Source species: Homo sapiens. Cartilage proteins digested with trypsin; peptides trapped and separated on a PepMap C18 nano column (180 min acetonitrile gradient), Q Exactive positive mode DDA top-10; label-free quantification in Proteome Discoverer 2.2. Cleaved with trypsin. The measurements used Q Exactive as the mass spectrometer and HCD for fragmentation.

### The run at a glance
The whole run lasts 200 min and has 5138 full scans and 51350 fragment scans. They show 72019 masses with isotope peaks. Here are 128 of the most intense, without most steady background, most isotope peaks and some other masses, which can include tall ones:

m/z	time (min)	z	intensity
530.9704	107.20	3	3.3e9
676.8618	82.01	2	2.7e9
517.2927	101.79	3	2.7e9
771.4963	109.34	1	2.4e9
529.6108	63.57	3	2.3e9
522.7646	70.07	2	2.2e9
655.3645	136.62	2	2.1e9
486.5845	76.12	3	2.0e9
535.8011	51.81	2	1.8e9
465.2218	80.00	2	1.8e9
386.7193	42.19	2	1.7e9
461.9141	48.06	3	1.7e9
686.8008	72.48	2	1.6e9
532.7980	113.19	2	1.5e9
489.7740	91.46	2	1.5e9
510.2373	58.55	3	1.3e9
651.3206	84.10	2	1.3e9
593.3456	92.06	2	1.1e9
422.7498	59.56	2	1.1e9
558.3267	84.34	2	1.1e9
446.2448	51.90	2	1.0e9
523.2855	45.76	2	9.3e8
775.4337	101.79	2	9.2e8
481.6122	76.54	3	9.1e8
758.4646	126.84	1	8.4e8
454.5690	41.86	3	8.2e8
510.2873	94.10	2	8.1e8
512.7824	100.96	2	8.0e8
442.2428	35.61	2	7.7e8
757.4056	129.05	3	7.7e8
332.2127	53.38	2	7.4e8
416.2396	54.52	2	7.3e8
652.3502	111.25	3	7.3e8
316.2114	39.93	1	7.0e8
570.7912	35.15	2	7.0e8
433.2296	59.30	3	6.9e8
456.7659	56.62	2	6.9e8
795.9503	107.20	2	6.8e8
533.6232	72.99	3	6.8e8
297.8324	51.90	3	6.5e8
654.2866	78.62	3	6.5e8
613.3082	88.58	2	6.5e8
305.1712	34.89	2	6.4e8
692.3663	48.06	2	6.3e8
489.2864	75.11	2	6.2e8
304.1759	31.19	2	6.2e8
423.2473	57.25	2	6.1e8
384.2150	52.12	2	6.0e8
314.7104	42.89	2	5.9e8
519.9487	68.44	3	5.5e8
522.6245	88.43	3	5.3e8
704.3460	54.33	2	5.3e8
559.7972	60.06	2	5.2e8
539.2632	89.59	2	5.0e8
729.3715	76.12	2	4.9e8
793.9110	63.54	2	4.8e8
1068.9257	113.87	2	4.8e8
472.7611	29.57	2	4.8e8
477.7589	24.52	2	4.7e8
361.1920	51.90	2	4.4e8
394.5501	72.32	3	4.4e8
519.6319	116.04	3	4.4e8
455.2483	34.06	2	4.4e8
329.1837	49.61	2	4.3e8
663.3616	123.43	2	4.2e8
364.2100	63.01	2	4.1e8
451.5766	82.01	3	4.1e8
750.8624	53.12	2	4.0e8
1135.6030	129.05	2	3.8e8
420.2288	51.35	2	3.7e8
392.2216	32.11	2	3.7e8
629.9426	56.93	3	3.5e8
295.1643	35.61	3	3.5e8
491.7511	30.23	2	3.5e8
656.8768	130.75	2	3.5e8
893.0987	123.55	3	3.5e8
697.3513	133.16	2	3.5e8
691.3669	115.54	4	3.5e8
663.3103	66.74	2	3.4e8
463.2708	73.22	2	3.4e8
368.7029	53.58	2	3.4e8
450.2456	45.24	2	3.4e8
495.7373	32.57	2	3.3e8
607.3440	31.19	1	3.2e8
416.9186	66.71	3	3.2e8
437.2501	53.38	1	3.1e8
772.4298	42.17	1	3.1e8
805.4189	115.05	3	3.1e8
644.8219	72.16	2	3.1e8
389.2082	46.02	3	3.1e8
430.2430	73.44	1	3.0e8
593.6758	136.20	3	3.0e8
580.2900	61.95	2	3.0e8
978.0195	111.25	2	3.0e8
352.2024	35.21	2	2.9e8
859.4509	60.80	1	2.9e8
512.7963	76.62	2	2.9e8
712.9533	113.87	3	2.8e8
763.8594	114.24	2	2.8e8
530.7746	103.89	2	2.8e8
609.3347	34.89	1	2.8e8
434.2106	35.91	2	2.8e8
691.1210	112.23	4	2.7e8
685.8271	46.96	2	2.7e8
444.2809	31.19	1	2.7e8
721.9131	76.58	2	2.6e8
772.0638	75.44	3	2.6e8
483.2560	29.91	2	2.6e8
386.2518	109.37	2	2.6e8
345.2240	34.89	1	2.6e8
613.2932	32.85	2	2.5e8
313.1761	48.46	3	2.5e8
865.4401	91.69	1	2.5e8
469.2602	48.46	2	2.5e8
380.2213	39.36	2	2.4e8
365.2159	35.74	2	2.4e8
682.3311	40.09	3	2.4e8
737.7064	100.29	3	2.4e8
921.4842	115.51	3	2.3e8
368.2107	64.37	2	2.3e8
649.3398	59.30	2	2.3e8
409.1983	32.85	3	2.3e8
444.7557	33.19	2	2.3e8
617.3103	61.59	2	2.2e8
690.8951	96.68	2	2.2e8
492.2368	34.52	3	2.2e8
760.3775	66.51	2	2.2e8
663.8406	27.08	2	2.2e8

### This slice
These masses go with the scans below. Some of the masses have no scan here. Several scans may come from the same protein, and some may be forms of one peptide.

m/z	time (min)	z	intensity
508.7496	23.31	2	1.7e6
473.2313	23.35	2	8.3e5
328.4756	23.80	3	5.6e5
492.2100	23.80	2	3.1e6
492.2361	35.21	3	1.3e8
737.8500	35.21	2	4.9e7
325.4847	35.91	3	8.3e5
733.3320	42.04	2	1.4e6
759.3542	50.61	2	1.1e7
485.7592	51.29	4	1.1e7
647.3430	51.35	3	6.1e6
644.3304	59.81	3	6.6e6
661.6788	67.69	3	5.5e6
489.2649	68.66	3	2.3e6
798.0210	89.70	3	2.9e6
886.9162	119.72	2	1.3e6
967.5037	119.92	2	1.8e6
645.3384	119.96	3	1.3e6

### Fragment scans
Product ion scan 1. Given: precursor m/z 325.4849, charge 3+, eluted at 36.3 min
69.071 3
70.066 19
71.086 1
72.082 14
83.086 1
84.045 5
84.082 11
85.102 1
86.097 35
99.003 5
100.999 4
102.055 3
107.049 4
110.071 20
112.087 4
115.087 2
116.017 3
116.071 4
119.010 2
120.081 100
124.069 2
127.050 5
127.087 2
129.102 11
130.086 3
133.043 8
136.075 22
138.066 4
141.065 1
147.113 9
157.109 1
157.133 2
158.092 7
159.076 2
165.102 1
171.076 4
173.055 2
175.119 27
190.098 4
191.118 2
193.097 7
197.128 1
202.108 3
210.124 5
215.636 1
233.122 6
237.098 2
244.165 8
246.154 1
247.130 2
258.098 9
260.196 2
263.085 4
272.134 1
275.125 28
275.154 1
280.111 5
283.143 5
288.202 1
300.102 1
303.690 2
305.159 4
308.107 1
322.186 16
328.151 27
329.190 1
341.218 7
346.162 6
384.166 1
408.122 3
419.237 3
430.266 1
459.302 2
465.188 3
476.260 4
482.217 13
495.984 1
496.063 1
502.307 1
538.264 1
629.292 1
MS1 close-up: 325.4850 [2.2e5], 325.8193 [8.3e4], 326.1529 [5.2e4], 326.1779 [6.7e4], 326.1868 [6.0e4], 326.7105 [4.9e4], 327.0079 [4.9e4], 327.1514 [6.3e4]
Assigned peaks: [(175.119, "y1 +R"), (322.186, "y2 +F"), (482.217, "y3 +C(+57.02)"), (629.292, "y4 +F"), (275.125, "b2 +HH"), (138.066, "b2++"), (346.162, "b3 +A"), (157.109, "y1-H2O"), (158.092, "y1-NH3"), (305.159, "y2-NH3"), (465.188, "y3-NH3"), (328.151, "b3-H2O"), (247.130, "a2"), (280.111, "int(FC(+57.02)-CO)"), (308.107, "int(FC(+57.02))"), (110.071, "H immonium"), (112.087, "R-NH3 immonium"), (120.081, "F immonium"), (133.043, "C(cam) immonium")]
Call: HHAFC(+57.02)FR
Estimated probability: 99%
Competing matches: none in contention
Source protein: Aggrecan core protein (ACAN, P16112)

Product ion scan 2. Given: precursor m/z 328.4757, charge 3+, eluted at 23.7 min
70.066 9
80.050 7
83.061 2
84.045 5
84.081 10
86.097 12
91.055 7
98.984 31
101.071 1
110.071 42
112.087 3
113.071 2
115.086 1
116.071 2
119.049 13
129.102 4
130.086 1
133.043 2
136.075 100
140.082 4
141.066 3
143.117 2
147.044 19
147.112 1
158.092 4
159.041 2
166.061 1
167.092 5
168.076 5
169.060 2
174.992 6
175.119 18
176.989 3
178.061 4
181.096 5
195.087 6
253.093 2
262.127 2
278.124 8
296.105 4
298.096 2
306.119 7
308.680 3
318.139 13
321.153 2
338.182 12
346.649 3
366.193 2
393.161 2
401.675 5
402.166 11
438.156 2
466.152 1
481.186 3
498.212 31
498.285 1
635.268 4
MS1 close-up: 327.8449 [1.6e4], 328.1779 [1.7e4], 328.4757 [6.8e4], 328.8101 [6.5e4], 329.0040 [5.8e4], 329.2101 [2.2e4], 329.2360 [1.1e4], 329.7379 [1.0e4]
Assigned peaks: [(175.119, "y1 +R"), (338.182, "y2 +Y"), (498.212, "y3 +C(+57.02)"), (635.268, "y4 +H"), (318.139, "y4++"), (346.649, "y5++ +G"), (158.092, "y1-NH3"), (481.186, "y3-NH3"), (402.166, "y6-NH3++"), (321.153, "a3"), (167.092, "int(GH-CO)"), (195.087, "int(GH)"), (298.096, "int(HC(+57.02))"), (84.045, "Q-NH3 immonium"), (101.071, "Q immonium"), (110.071, "H immonium"), (112.087, "R-NH3 immonium"), (133.043, "C(cam) immonium"), (136.075, "Y immonium")]
Call: YQGHC(+57.02)YR
Estimated probability: 99%
Competing matches: none in contention
Source protein: Aggrecan core protein (ACAN, P16112)

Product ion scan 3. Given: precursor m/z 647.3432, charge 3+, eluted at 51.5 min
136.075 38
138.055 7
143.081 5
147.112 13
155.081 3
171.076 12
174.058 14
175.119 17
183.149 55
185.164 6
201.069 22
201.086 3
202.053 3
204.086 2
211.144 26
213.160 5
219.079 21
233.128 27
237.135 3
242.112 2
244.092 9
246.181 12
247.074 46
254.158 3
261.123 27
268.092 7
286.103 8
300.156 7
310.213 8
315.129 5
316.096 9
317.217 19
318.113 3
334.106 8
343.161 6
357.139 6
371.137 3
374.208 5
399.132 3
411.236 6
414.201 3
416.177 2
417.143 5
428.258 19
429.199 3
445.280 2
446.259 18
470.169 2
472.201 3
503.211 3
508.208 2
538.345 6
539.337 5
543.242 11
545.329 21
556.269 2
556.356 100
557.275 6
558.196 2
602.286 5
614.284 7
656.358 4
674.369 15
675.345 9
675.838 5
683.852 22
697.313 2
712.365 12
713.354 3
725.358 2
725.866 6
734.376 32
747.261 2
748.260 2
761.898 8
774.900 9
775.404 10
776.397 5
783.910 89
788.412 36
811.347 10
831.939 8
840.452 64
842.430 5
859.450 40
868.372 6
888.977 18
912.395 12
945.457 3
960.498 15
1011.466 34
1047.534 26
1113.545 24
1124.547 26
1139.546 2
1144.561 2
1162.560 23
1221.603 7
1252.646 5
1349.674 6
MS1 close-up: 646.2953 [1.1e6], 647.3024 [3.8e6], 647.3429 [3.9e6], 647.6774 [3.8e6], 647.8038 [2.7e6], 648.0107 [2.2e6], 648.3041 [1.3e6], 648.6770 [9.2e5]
Assigned peaks: [(175.119, "y1 +R"), (428.258, "y4 +PGV"), (556.356, "y5 +K"), (945.457, "y9"), (1113.545, "y11 +PA"), (557.275, "y11++"), (683.852, "y13++ +PR"), (734.376, "y14++ +T"), (783.910, "y15++ +V"), (840.452, "y16++ +I"), (888.977, "y17++ +P"), (261.123, "b2 +YP"), (374.208, "b3 +I"), (411.236, "y4-NH3"), (1349.674, "y13-NH3"), (675.345, "y13-NH3++"), (725.866, "y14-NH3++"), (774.900, "y15-H2O++"), (775.404, "y15-NH3++"), (831.939, "y16-NH3++"), (233.128, "a2"), (155.081, "int(PG)"), (183.149, "int(PI-CO)"), (185.164, "int(IV-CO)"), (211.144, "int(PI)"), (213.160, "int(IV)"), (254.158, "int(PR)"), (310.213, "int(PIV)"), (558.196, "int(PAC(+57.02)GGD)"), (136.075, "Y immonium")]
Call: YPIVTPRPAC(+57.02)GGDKPGVR
Estimated probability: 99%
Competing matches: none in contention
Source protein: Aggrecan core protein (ACAN, P16112)
Probably mixed in: MDSTANEVEAVK (2+, m/z 647.30): y1 147.112, y2 246.181, b2 247.074, y3 317.217, b3 334.106, y4 446.259, y5 545.329, y6 674.369, y7 788.412, y8 859.450, y9 960.498, y10 1047.534, y11 1162.560

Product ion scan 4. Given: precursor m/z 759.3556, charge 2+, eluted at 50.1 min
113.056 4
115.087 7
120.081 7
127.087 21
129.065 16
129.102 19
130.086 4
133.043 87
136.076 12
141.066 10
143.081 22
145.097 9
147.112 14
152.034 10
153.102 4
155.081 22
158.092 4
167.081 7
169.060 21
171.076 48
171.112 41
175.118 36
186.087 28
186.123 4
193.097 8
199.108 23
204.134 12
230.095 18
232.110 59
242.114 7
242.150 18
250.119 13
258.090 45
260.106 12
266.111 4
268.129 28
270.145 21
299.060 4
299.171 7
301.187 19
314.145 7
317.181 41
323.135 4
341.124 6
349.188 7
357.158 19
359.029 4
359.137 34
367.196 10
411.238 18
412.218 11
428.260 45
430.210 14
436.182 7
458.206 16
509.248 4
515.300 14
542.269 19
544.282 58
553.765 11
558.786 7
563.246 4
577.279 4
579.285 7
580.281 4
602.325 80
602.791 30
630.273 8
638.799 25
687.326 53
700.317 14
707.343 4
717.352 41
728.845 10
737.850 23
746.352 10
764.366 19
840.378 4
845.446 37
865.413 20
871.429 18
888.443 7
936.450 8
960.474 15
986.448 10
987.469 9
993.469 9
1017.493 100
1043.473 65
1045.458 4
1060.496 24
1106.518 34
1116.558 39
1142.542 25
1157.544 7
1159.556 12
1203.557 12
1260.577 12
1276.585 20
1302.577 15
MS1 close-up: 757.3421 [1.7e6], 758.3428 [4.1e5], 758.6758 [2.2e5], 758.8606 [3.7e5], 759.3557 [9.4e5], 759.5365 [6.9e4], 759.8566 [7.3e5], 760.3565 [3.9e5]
Assigned peaks: no ion series assigned
Call: unassigned

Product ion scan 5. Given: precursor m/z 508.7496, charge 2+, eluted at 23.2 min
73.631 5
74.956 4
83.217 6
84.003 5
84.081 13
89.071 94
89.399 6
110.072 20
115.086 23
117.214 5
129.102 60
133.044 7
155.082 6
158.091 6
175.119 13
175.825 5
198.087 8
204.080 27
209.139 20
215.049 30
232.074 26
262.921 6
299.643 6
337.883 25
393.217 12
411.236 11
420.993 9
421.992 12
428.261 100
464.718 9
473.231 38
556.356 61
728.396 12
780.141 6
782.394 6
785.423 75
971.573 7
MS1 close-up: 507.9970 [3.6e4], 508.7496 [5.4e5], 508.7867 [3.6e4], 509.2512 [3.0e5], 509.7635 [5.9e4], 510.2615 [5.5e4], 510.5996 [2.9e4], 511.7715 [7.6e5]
Relative to scan 3, this peptide measures about 923.52 Da lighter. Recurring here: that scan's y1, y4 and y5.
Assigned peaks: [(175.119, "y1 +R"), (428.261, "y4 +PGV"), (556.356, "y5 +K"), (785.423, "y8 +GGD"), (393.217, "y8++"), (473.231, "y9++ +C(+57.02)"), (232.074, "b2 +AC(+57.02)"), (158.091, "y1-NH3"), (411.236, "y4-NH3"), (464.718, "y9-NH3++"), (204.080, "a2"), (155.082, "int(PG)"), (84.081, "K-NH3 immonium"), (133.044, "C(cam) immonium")]
Call: AC(+57.02)GGDKPGVR
Estimated probability: 99%
Competing matches: none in contention
Source protein: Aggrecan core protein (ACAN, P16112)

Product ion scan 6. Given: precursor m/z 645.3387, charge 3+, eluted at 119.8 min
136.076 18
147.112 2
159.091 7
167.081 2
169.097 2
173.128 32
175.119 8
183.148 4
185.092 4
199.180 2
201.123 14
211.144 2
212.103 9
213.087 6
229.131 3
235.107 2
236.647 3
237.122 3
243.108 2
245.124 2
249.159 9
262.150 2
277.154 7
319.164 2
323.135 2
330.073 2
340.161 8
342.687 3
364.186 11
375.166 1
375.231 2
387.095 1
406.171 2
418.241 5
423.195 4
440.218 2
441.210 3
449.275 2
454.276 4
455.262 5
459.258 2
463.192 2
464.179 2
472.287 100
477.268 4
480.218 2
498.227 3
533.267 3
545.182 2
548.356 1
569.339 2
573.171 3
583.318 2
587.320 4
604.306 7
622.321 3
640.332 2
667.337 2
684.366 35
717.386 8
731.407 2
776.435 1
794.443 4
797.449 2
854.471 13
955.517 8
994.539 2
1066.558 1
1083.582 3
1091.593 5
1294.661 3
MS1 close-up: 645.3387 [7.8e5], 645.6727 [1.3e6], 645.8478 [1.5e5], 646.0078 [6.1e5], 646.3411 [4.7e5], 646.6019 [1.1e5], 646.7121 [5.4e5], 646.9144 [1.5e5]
Assigned peaks: [(175.119, "y1 +R"), (262.150, "y2 +S"), (375.231, "y3 +L"), (472.287, "y4 +P"), (236.647, "y4++"), (684.366, "y6 +PD"), (342.687, "y6++"), (797.449, "y7 +L"), (854.471, "y8 +G"), (955.517, "y9 +T"), (1083.582, "y10 +Q"), (1294.661, "y12 +PN"), (201.123, "b2 +TV"), (364.186, "b3 +Y"), (477.268, "b4 +L"), (640.332, "b5 +Y"), (245.124, "y2-NH3"), (454.276, "y4-H2O"), (455.262, "y4-NH3"), (667.337, "y6-NH3"), (1066.558, "y10-NH3"), (459.258, "b4-H2O"), (622.321, "b5-H2O"), (173.128, "a2"), (449.275, "a4"), (183.148, "int(LP-CO)"), (185.092, "int(PD-CO)"), (211.144, "int(LP)"), (212.103, "int(PN)"), (213.087, "int(PD)"), (243.108, "int(NQ)"), (249.159, "int(YL-CO)"), (277.154, "int(YL)"), (340.161, "int(PNQ)"), (375.166, "int(YPN)"), (440.218, "int(YLY)"), (441.210, "int(PNQT)"), (498.227, "int(PNQTG)"), (136.076, "Y immonium")]
Call: TVYLYPNQTGLPDPLSR
Estimated probability: 99%
Competing matches: none in contention
Source protein: Aggrecan core protein (ACAN, P16112)

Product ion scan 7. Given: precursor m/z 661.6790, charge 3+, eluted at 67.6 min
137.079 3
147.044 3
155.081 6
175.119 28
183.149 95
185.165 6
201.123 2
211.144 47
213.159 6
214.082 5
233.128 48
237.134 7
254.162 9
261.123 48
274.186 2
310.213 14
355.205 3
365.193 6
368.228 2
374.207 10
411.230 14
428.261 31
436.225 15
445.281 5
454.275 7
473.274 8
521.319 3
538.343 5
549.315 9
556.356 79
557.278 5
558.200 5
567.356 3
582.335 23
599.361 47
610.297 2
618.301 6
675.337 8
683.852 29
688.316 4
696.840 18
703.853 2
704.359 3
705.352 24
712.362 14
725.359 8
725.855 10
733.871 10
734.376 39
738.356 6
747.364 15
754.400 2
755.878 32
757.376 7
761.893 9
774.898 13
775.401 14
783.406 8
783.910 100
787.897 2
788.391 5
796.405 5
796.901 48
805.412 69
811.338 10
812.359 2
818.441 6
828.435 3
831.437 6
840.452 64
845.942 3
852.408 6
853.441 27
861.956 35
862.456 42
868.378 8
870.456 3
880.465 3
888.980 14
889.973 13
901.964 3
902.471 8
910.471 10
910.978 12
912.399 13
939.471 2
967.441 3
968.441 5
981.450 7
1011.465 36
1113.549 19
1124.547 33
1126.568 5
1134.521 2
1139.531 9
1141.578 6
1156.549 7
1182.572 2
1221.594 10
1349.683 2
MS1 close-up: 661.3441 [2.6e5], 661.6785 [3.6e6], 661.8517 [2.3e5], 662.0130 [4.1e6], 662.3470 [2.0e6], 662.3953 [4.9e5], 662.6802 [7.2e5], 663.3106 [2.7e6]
Relative to scan 3, the neutral mass is about 43.01 Da heavier. Recurring here: that scan's b2, b3, y1 and y4. Shifted by that mass, divided by the ion's charge: that scan's y5 to 599.361, y11 to 1156.549, y13++ to 705.352, y14++ to 755.878, y15++ to 805.412.
Assigned peaks: [(175.119, "y1 +R"), (274.186, "y2 +V"), (428.261, "y4 +PG"), (599.361, "y5 +K(+43.01)"), (828.435, "y8 +GGD"), (1156.549, "y11 +PAC(+57.02)"), (705.352, "y13++ +PR"), (755.878, "y14++ +T"), (805.412, "y15++ +V"), (861.956, "y16++ +I"), (261.123, "b2 +YP"), (374.207, "b3 +I"), (473.274, "b4 +V"), (411.230, "y4-NH3"), (582.335, "y5-NH3"), (1139.531, "y11-NH3"), (696.840, "y13-NH3++"), (747.364, "y14-NH3++"), (796.405, "y15-H2O++"), (796.901, "y15-NH3++"), (853.441, "y16-NH3++"), (901.964, "y17-NH3++"), (233.128, "a2"), (445.281, "a4"), (310.213, "int(PIV)"), (454.275, "int(VTPR)"), (558.200, "int(PAC(+57.02)GGD)"), (862.456, "y16++ iso1")]
Call: YPIVTPRPAC(+57.02)GGDK(+43.01)PGVR
Estimated probability: 80%
Competing matches: none in contention
Source protein: Aggrecan core protein (ACAN, P16112), if the peptide is right

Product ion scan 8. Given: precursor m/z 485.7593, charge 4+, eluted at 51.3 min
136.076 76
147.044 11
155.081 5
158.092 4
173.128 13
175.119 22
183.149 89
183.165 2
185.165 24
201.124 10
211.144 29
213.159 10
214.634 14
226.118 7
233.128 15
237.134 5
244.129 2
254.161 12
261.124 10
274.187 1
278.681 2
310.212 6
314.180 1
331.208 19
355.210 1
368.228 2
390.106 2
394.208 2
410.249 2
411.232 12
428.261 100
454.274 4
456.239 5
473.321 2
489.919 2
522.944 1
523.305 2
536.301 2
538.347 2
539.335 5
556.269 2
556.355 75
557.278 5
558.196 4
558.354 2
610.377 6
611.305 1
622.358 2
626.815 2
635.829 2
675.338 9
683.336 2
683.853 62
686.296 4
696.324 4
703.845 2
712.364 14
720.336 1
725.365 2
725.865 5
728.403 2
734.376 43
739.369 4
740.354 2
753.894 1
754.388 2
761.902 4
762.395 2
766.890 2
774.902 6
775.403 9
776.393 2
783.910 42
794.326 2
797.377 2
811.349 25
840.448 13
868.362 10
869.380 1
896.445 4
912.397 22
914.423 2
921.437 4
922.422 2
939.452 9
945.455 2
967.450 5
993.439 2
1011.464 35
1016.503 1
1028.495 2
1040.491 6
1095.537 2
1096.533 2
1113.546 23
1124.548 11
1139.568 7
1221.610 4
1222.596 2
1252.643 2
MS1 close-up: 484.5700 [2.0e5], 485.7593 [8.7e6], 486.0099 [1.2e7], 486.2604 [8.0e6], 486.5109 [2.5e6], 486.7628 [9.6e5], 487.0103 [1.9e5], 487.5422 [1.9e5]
The same neutral mass as scan 3, at another charge and at about the same time. Recurring here: scan 3's y5, y9, y11, y11++, y13++, y14++, y15++ and y16++.
Assigned peaks: [(175.119, "y1 +R"), (274.187, "y2 +V"), (331.208, "y3 +G"), (428.261, "y4 +P"), (214.634, "y4++"), (556.355, "y5 +K"), (278.681, "y5++"), (728.403, "y7 +GD"), (945.455, "y9 +C(+57.02)G"), (1113.546, "y11 +PA"), (557.278, "y11++"), (683.853, "y13++ +PR"), (456.239, "y13+++"), (734.376, "y14++ +T"), (489.919, "y14+++"), (783.910, "y15++ +V"), (522.944, "y15+++"), (840.448, "y16++ +I"), (261.124, "b2 +YP"), (158.092, "y1-NH3"), (314.180, "y3-NH3"), (410.249, "y4-H2O"), (411.232, "y4-NH3"), (1095.537, "y11-H2O"), (675.338, "y13-NH3++"), (725.365, "y14-H2O++"), (725.865, "y14-NH3++"), (774.902, "y15-H2O++"), (775.403, "y15-NH3++"), (626.815, "b12-NH3++"), (233.128, "a2"), (155.081, "int(PG)"), (173.128, "int(VT-CO)"), (183.149, "int(PI-CO)"), (185.165, "int(IV-CO)"), (201.124, "int(VT)"), (211.144, "int(PI)"), (213.159, "int(IV)"), (244.129, "int(DK)"), (254.161, "int(PR)"), (310.212, "int(PIV)"), (355.210, "int(TPR)"), (390.106, "int(C(+57.02)GGD)"), (454.274, "int(VTPR)"), (558.196, "int(PAC(+57.02)GGD)"), (136.076, "Y immonium"), (1096.533, "y11-H2O iso1")]
Call: YPIVTPRPAC(+57.02)GGDKPGVR
Estimated probability: 99%
Competing matches: none in contention
Source protein: Aggrecan core protein (ACAN, P16112)

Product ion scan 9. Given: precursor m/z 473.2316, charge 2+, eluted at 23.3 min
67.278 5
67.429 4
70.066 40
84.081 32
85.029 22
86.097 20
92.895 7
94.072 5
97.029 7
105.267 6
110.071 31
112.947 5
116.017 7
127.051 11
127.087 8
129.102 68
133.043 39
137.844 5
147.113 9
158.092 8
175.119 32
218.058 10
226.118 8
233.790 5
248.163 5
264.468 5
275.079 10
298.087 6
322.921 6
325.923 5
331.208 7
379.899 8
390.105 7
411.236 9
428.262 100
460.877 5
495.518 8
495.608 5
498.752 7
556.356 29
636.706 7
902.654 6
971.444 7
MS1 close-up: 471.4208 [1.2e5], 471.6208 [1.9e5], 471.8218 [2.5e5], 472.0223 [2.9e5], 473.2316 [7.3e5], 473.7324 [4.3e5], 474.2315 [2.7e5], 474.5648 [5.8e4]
Relative to scan 5, the neutral mass is about 71.04 Da lighter. Shared peaks include scan 5's y1, y4 and y5.
Assigned peaks: [(175.119, "y1 +R"), (331.208, "y3 +GV"), (428.262, "y4 +P"), (556.356, "y5 +K"), (218.058, "b2 +C(+57.02)G"), (275.079, "b3 +G"), (390.105, "b4 +D"), (158.092, "y1-NH3"), (411.236, "y4-NH3"), (133.043, "a1"), (70.066, "P immonium"), (84.081, "K-NH3 immonium")]
Call: C(+57.02)GGDKPGVR
Estimated probability: 99%
Competing matches: none in contention
Source protein: Aggrecan core protein (ACAN, P16112)

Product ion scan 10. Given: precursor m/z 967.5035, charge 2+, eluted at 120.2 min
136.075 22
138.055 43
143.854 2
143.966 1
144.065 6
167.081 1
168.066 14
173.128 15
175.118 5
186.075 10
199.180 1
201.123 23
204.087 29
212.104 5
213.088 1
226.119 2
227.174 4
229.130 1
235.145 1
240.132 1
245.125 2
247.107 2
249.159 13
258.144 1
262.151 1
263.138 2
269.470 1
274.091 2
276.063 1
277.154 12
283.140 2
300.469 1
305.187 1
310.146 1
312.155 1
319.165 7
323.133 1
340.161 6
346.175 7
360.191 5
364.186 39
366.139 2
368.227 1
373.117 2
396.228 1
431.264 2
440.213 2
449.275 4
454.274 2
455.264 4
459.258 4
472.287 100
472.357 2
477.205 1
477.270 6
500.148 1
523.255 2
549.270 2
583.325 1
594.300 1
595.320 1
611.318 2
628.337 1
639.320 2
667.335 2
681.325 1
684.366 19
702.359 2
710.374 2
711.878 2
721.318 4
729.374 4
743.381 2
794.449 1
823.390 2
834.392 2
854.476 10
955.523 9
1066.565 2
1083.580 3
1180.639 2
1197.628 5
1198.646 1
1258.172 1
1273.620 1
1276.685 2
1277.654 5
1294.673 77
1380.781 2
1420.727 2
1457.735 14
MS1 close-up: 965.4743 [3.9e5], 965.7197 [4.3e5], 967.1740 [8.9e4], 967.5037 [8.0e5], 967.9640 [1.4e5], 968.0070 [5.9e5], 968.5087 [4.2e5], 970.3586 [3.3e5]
Same neutral mass as scan 6, at another charge and at about the same time. The peaks in common include that scan's y1, y2, y4, y6, y8, y9, y10 and y12.
Assigned peaks: [(175.118, "y1 +R"), (262.151, "y2 +S"), (472.287, "y4 +PL"), (684.366, "y6 +PD"), (854.476, "y8 +GL"), (955.523, "y9 +T"), (1083.580, "y10 +Q"), (1197.628, "y11 +N"), (1294.673, "y12 +P"), (1457.735, "y13 +Y"), (729.374, "y13++"), (201.123, "b2 +TV"), (364.186, "b3 +Y"), (477.270, "b4 +L"), (245.125, "y2-NH3"), (454.274, "y4-H2O"), (455.264, "y4-NH3"), (667.335, "y6-NH3"), (1277.654, "y12-NH3"), (346.175, "b3-H2O"), (459.258, "b4-H2O"), (173.128, "a2"), (449.275, "a4"), (212.104, "int(PN)"), (213.088, "int(PD)"), (235.145, "int(VY-CO)"), (249.159, "int(YL-CO)"), (263.138, "int(VY)"), (277.154, "int(YL)"), (340.161, "int(PNQ)"), (611.318, "int(PNQTGL)"), (136.075, "Y immonium")]
Call: TVYLYPNQTGLPDPLSR
Estimated probability: 99%
Competing matches: none in contention
Source protein: Aggrecan core protein (ACAN, P16112)

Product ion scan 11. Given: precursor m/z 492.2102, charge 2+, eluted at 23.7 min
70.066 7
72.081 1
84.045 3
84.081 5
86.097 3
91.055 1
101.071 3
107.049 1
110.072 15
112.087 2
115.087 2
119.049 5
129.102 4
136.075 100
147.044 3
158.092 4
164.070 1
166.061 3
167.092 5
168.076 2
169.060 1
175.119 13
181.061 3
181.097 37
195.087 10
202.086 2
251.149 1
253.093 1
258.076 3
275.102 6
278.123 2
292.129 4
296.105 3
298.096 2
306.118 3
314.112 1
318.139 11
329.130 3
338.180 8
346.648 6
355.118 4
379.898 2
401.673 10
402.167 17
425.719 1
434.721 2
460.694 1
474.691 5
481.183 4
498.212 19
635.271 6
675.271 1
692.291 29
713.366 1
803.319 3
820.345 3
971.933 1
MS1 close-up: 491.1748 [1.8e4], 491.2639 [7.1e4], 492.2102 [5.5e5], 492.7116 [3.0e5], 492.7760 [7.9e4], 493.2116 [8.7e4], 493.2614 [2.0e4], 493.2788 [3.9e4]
Same neutral mass as scan 2, at another charge and at about the same time. Recurring here: scan 2's y1, y2, y3, y4, y4++ and y5++.
Assigned peaks: [(175.119, "y1 +R"), (338.180, "y2 +Y"), (498.212, "y3 +C(+57.02)"), (635.271, "y4 +H"), (318.139, "y4++"), (692.291, "y5 +G"), (346.648, "y5++"), (820.345, "y6 +Q"), (292.129, "b2 +YQ"), (158.092, "y1-NH3"), (481.183, "y3-NH3"), (675.271, "y5-NH3"), (803.319, "y6-NH3"), (402.167, "y6-NH3++"), (275.102, "b2-NH3"), (167.092, "int(GH-CO)"), (195.087, "int(GH)"), (298.096, "int(HC(+57.02))"), (355.118, "int(GHC(+57.02))"), (84.045, "Q-NH3 immonium"), (101.071, "Q immonium"), (110.072, "H immonium"), (112.087, "R-NH3 immonium"), (136.075, "Y immonium")]
Call: YQGHC(+57.02)YR
Estimated probability: 99%
Competing matches: none in contention
Source protein: Aggrecan core protein (ACAN, P16112)

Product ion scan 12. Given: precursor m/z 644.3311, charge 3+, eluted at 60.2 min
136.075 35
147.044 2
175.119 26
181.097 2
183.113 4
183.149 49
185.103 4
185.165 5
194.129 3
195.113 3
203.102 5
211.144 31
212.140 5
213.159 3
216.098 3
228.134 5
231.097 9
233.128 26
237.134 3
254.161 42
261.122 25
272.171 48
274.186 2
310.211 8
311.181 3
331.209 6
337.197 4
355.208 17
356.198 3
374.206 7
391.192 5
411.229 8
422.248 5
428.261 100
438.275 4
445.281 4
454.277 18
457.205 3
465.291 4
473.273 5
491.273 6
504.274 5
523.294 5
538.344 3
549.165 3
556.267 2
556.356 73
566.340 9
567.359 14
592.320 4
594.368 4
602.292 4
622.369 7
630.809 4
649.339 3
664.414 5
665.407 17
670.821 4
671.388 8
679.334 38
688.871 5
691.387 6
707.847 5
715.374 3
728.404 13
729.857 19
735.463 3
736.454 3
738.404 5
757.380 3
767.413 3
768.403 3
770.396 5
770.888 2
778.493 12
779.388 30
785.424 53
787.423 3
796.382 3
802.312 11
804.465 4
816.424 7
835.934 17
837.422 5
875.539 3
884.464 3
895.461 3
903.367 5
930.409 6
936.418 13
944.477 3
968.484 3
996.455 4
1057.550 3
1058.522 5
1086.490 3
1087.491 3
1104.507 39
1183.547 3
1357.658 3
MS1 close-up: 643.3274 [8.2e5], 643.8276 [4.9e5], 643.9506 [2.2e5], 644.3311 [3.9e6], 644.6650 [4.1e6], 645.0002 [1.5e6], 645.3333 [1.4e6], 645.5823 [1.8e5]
Compared with scan 3, this peptide measures about 9.04 Da lighter. The peaks in common include that scan's b2, b3, y1, y4 and y5. Shifted by that mass, divided by the ion's charge: scan 3's y9 to 936.418, y11 to 1104.507, y13++ to 679.334, y14++ to 729.857, y15++ to 779.388.
Assigned peaks: [(175.119, "y1 +R"), (274.186, "y2 +V"), (331.209, "y3 +G"), (428.261, "y4 +P"), (556.356, "y5 +K"), (728.404, "y7 +GD"), (785.424, "y8 +G"), (936.418, "y9 +C(+47.98)"), (1104.507, "y11 +PA"), (1357.658, "y13 +PR"), (679.334, "y13++"), (729.857, "y14++ +T"), (779.388, "y15++ +V"), (835.934, "y16++ +I"), (884.464, "y17++ +P"), (261.122, "b2 +YP"), (374.206, "b3 +I"), (473.273, "b4 +V"), (602.292, "b11++"), (630.809, "b12++ +G"), (767.413, "y8-H2O"), (768.403, "y8-NH3"), (1086.490, "y11-H2O"), (1087.491, "y11-NH3"), (670.821, "y13-NH3++"), (356.198, "b3-H2O"), (233.128, "a2"), (445.281, "a4"), (183.149, "int(PI-CO)"), (185.165, "int(IV-CO)"), (211.144, "int(PI)"), (213.159, "int(IV)"), (254.161, "int(PR)"), (310.211, "int(PIV)"), (337.197, "int(TPR-H2O)"), (355.208, "int(TPR)"), (422.248, "int(PRPA)"), (454.277, "int(VTPR)"), (664.414, "int(PIVTPR)"), (136.075, "Y immonium")]
Call: YPIVTPRPAC(+47.98)GGDKPGVR
Estimated probability: 90%
Competing matches: none in contention
Source protein: Aggrecan core protein (ACAN, P16112)

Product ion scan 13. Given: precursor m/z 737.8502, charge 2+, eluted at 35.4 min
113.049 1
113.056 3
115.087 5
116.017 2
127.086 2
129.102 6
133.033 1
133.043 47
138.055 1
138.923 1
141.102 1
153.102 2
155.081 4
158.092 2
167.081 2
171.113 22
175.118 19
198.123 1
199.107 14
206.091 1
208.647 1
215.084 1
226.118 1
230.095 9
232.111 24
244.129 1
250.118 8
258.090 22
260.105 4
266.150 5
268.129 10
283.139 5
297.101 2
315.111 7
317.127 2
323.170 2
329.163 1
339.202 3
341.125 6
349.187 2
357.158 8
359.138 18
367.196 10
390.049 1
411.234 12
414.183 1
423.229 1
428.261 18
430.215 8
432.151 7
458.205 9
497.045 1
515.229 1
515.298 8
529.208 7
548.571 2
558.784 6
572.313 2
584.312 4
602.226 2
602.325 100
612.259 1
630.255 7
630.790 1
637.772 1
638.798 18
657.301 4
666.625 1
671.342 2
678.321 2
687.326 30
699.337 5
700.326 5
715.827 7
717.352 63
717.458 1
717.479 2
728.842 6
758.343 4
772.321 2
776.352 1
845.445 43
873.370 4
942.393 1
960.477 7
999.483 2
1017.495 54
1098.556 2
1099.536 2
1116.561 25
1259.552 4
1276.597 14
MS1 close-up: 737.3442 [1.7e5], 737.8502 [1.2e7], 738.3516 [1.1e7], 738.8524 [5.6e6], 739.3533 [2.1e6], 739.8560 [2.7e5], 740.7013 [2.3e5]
Assigned peaks: [(175.118, "y1 +R"), (428.261, "y4 +PGV"), (515.298, "y5 +S"), (602.325, "y6 +S"), (717.352, "y7 +D"), (845.445, "y8 +K"), (423.229, "y8++"), (960.477, "y9 +D"), (1017.495, "y10 +G"), (1116.561, "y11 +V"), (558.784, "y11++"), (1276.597, "y12 +C(+57.02)"), (638.798, "y12++"), (687.326, "y13++ +P"), (199.107, "b2 +TP"), (359.138, "b3 +C(+57.02)"), (458.205, "b4 +V"), (515.229, "b5 +G"), (630.255, "b6 +D"), (758.343, "b7 +K"), (873.370, "b8 +D"), (158.092, "y1-NH3"), (411.234, "y4-NH3"), (584.312, "y6-H2O"), (699.337, "y7-H2O"), (700.326, "y7-NH3"), (999.483, "y10-H2O"), (1098.556, "y11-H2O"), (1099.536, "y11-NH3"), (678.321, "y13-H2O++"), (341.125, "b3-H2O"), (942.393, "b9-H2O"), (171.113, "a2"), (430.215, "a4"), (728.842, "precursor-H2O++"), (127.086, "int(PG-CO)"), (155.081, "int(PG)"), (230.095, "int(PC(+57.02)-CO)"), (232.111, "int(C(+57.02)V-CO)"), (244.129, "int(DK)"), (258.090, "int(PC(+57.02))"), (260.105, "int(C(+57.02)V)"), (317.127, "int(C(+57.02)VG)"), (357.158, "int(PC(+57.02)V)"), (414.183, "int(PC(+57.02)VG)"), (432.151, "int(C(+57.02)VGD)"), (529.208, "int(PC(+57.02)VGD)"), (657.301, "int(PC(+57.02)VGDK)"), (133.043, "C(cam) immonium")]
Call: TPC(+57.02)VGDKDSSPGVR
Estimated probability: 99%
Competing matches: none in contention
Source protein: Aggrecan core protein (ACAN, P16112)

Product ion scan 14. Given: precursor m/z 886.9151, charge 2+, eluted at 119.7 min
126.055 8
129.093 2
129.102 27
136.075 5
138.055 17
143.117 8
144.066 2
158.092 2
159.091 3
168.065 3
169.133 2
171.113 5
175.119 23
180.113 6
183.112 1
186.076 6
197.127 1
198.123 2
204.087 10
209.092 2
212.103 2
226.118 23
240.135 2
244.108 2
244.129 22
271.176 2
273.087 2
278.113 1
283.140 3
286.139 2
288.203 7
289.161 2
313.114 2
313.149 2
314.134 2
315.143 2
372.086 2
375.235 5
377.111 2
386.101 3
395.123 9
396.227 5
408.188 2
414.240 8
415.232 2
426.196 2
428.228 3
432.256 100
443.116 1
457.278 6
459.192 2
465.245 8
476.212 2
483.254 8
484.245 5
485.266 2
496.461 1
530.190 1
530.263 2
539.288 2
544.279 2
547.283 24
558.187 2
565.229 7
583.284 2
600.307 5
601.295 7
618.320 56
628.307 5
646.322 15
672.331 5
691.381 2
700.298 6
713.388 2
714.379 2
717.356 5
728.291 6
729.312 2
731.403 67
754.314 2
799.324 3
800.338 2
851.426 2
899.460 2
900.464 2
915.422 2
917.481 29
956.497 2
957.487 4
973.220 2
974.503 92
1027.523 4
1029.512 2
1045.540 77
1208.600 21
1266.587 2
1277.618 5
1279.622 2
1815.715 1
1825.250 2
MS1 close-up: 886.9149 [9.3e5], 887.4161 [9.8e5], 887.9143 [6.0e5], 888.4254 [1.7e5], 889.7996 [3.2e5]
Assigned peaks: [(175.119, "y1 +R"), (288.203, "y2 +L"), (375.235, "y3 +S"), (432.256, "y4 +G"), (547.283, "y5 +D"), (618.320, "y6 +A"), (731.403, "y7 +L"), (917.481, "y8 +W"), (974.503, "y9 +G"), (1045.540, "y10 +A"), (1208.600, "y11 +Y"), (171.113, "b2 +GL"), (286.139, "b3 +D"), (565.229, "b5 +KC(+47.98)"), (728.291, "b6 +Y"), (799.324, "b7 +A"), (158.092, "y1-NH3"), (271.176, "y2-NH3"), (415.232, "y4-NH3"), (600.307, "y6-H2O"), (601.295, "y6-NH3"), (713.388, "y7-H2O"), (714.379, "y7-NH3"), (900.464, "y8-NH3"), (956.497, "y9-H2O"), (1027.523, "y10-H2O"), (396.227, "b4-H2O"), (143.117, "a2"), (700.298, "a6"), (244.108, "int(GW)"), (244.129, "int(DK)"), (315.143, "int(AGW)"), (386.101, "int(C(+47.98)YA)"), (395.123, "int(DKC(+47.98))"), (428.228, "int(AGWL)"), (558.187, "int(DKC(+47.98)Y)"), (136.075, "Y immonium"), (159.091, "W immonium")]
Call: GLDKC(+47.98)YAGWLADGSLR
Estimated probability: 80%
Competing matches: none in contention
Source protein: Aggrecan core protein (ACAN, P16112), if the peptide is right

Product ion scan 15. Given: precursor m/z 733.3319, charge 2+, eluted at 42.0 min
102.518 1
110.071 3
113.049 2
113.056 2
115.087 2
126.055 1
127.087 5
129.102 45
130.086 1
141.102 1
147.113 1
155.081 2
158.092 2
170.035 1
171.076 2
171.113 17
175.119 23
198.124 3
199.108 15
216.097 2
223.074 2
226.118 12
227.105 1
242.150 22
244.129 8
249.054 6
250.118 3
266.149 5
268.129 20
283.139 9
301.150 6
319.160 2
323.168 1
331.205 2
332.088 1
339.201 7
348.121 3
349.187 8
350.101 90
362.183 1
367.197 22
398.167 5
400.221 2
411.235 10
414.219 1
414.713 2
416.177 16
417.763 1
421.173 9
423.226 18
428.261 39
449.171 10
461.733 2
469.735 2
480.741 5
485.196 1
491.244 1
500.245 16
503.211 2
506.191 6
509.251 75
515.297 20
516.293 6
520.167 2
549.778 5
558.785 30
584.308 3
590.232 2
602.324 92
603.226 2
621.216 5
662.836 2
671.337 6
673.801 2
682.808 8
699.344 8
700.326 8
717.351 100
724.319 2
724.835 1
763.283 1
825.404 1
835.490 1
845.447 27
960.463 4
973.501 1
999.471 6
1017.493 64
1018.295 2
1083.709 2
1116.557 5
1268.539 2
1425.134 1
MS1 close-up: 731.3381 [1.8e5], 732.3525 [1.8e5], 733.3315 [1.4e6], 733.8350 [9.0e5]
Relative to scan 13, this peptide measures about 9.04 Da lighter. The peaks in common include that scan's y5, y6, y7, y8, y8++, y10, y11 and y11++. Shifted by that mass, divided by the ion's charge: scan 13's b3 to 350.101, b4 to 449.171, b5 to 506.191, b6 to 621.216, y13++ to 682.808.
Assigned peaks: [(175.119, "y1 +R"), (331.205, "y3 +GV"), (428.261, "y4 +P"), (515.297, "y5 +S"), (602.324, "y6 +S"), (717.351, "y7 +D"), (845.447, "y8 +K"), (423.226, "y8++"), (480.741, "y9++ +D"), (1017.493, "y10 +G"), (509.251, "y10++"), (1116.557, "y11 +V"), (558.785, "y11++"), (682.808, "y13++ +PC(+47.98)"), (199.108, "b2 +TP"), (350.101, "b3 +C(+47.98)"), (449.171, "b4 +V"), (506.191, "b5 +G"), (621.216, "b6 +D"), (158.092, "y1-NH3"), (411.235, "y4-NH3"), (584.308, "y6-H2O"), (699.344, "y7-H2O"), (700.326, "y7-NH3"), (414.219, "y8-H2O++"), (414.713, "y8-NH3++"), (500.245, "y10-H2O++"), (549.778, "y11-H2O++"), (673.801, "y13-H2O++"), (332.088, "b3-H2O"), (171.113, "a2"), (421.173, "a4"), (724.319, "precursor-H2O++"), (127.087, "int(PG-CO)"), (155.081, "int(PG)"), (244.129, "int(DK)"), (249.054, "int(PC(+47.98))"), (301.150, "int(GDK)"), (348.121, "int(PC(+47.98)V)"), (400.221, "int(VGDK)"), (416.177, "int(GDKD)"), (520.167, "int(PC(+47.98)VGD)")]
Call: TPC(+47.98)VGDKDSSPGVR
Estimated probability: 90%
Competing matches: none in contention
Source protein: Aggrecan core protein (ACAN, P16112)

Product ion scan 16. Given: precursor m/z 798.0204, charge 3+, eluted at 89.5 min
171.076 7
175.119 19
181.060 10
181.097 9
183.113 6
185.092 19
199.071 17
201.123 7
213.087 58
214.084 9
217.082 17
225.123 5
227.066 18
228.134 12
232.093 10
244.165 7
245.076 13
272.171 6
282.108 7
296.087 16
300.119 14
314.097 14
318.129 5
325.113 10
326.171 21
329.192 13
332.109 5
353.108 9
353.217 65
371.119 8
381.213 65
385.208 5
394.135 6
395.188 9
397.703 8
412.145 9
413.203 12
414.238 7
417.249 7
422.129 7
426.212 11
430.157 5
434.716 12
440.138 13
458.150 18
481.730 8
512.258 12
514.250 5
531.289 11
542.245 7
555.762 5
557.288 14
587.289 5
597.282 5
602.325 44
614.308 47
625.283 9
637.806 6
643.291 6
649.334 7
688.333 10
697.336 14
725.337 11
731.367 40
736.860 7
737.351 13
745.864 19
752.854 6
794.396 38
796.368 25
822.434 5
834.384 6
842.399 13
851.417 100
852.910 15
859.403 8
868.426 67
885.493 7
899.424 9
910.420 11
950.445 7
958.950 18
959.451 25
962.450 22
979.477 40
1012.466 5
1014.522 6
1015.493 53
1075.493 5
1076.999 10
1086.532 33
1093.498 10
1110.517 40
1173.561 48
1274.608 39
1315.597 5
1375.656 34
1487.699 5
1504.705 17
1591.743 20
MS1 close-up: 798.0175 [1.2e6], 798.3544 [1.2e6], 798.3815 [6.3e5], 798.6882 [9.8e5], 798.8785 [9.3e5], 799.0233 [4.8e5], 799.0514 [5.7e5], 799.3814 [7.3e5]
Assigned peaks: [(175.119, "y1 +R"), (417.249, "y3 +LE"), (531.289, "y4 +N"), (602.325, "y5 +A"), (731.367, "y6 +E"), (868.426, "y7 +H"), (434.716, "y7++"), (1015.493, "y8 +F"), (1086.532, "y9 +A"), (1173.561, "y10 +S"), (587.289, "y10++"), (1274.608, "y11 +T"), (637.806, "y11++"), (1375.656, "y12 +T"), (688.333, "y12++"), (1504.705, "y13 +E"), (752.854, "y13++"), (1591.743, "y14 +S"), (796.368, "y14++"), (852.910, "y15++ +L"), (910.420, "y16++ +D"), (958.950, "y17++ +P"), (245.076, "b2 +ED"), (332.109, "b3 +S"), (950.445, "y17-NH3++"), (227.066, "b2-H2O"), (314.097, "b3-H2O"), (371.119, "b4-H2O"), (458.150, "b5-H2O"), (217.082, "a2"), (183.113, "int(LS-H2O)"), (185.092, "int(SP)"), (201.123, "int(LS)"), (213.087, "int(PD)"), (214.084, "int(SGS-H2O)"), (228.134, "int(NL)"), (232.093, "int(SGS)"), (282.108, "int(SPD-H2O)"), (300.119, "int(SPD)"), (318.129, "int(SET)"), (326.171, "int(PDL)"), (413.203, "int(SPDL)"), (542.245, "int(PDLSE)"), (643.291, "int(PDLSET)"), (959.451, "y17++ iso1")]
Call: EDSGSPDLSETTSAFHEANLER
Estimated probability: 99%
Competing matches: none in contention
Source protein: Aggrecan core protein (ACAN, P16112)

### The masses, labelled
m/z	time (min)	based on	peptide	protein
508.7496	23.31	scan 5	AC(+57.02)GGDKPGVR	ACAN
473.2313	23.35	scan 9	C(+57.02)GGDKPGVR	ACAN
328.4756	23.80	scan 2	YQGHC(+57.02)YR	ACAN
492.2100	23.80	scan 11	YQGHC(+57.02)YR	ACAN
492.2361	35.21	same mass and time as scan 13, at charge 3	TPC(+57.02)VGDKDSSPGVR	ACAN
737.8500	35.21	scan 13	TPC(+57.02)VGDKDSSPGVR	ACAN
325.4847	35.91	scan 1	HHAFC(+57.02)FR	ACAN
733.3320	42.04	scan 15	TPC(+47.98)VGDKDSSPGVR	ACAN
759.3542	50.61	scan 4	unassigned	-
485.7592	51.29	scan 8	YPIVTPRPAC(+57.02)GGDKPGVR	ACAN
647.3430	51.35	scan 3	YPIVTPRPAC(+57.02)GGDKPGVR	ACAN
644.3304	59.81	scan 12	YPIVTPRPAC(+47.98)GGDKPGVR	ACAN
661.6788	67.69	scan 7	YPIVTPRPAC(+57.02)GGDK(+43.01)PGVR (uncertain)	ACAN, if the peptide is right
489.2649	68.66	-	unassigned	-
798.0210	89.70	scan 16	EDSGSPDLSETTSAFHEANLER	ACAN
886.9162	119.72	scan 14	GLDKC(+47.98)YAGWLADGSLR (uncertain)	ACAN, if the peptide is right
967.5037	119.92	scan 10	TVYLYPNQTGLPDPLSR	ACAN
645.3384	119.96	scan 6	TVYLYPNQTGLPDPLSR	ACAN

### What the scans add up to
- Scans 1, 2, 3, 5, 6, 8, 9, 10, 11, 12, 13, 15 and 16: 8 peptides of Aggrecan core protein (ACAN, P16112). These scans cover residues 543-556, 634-675, 2122-2143 and 2327-2333 of its 2530 residues. Scans 7 and 14 may belong here too.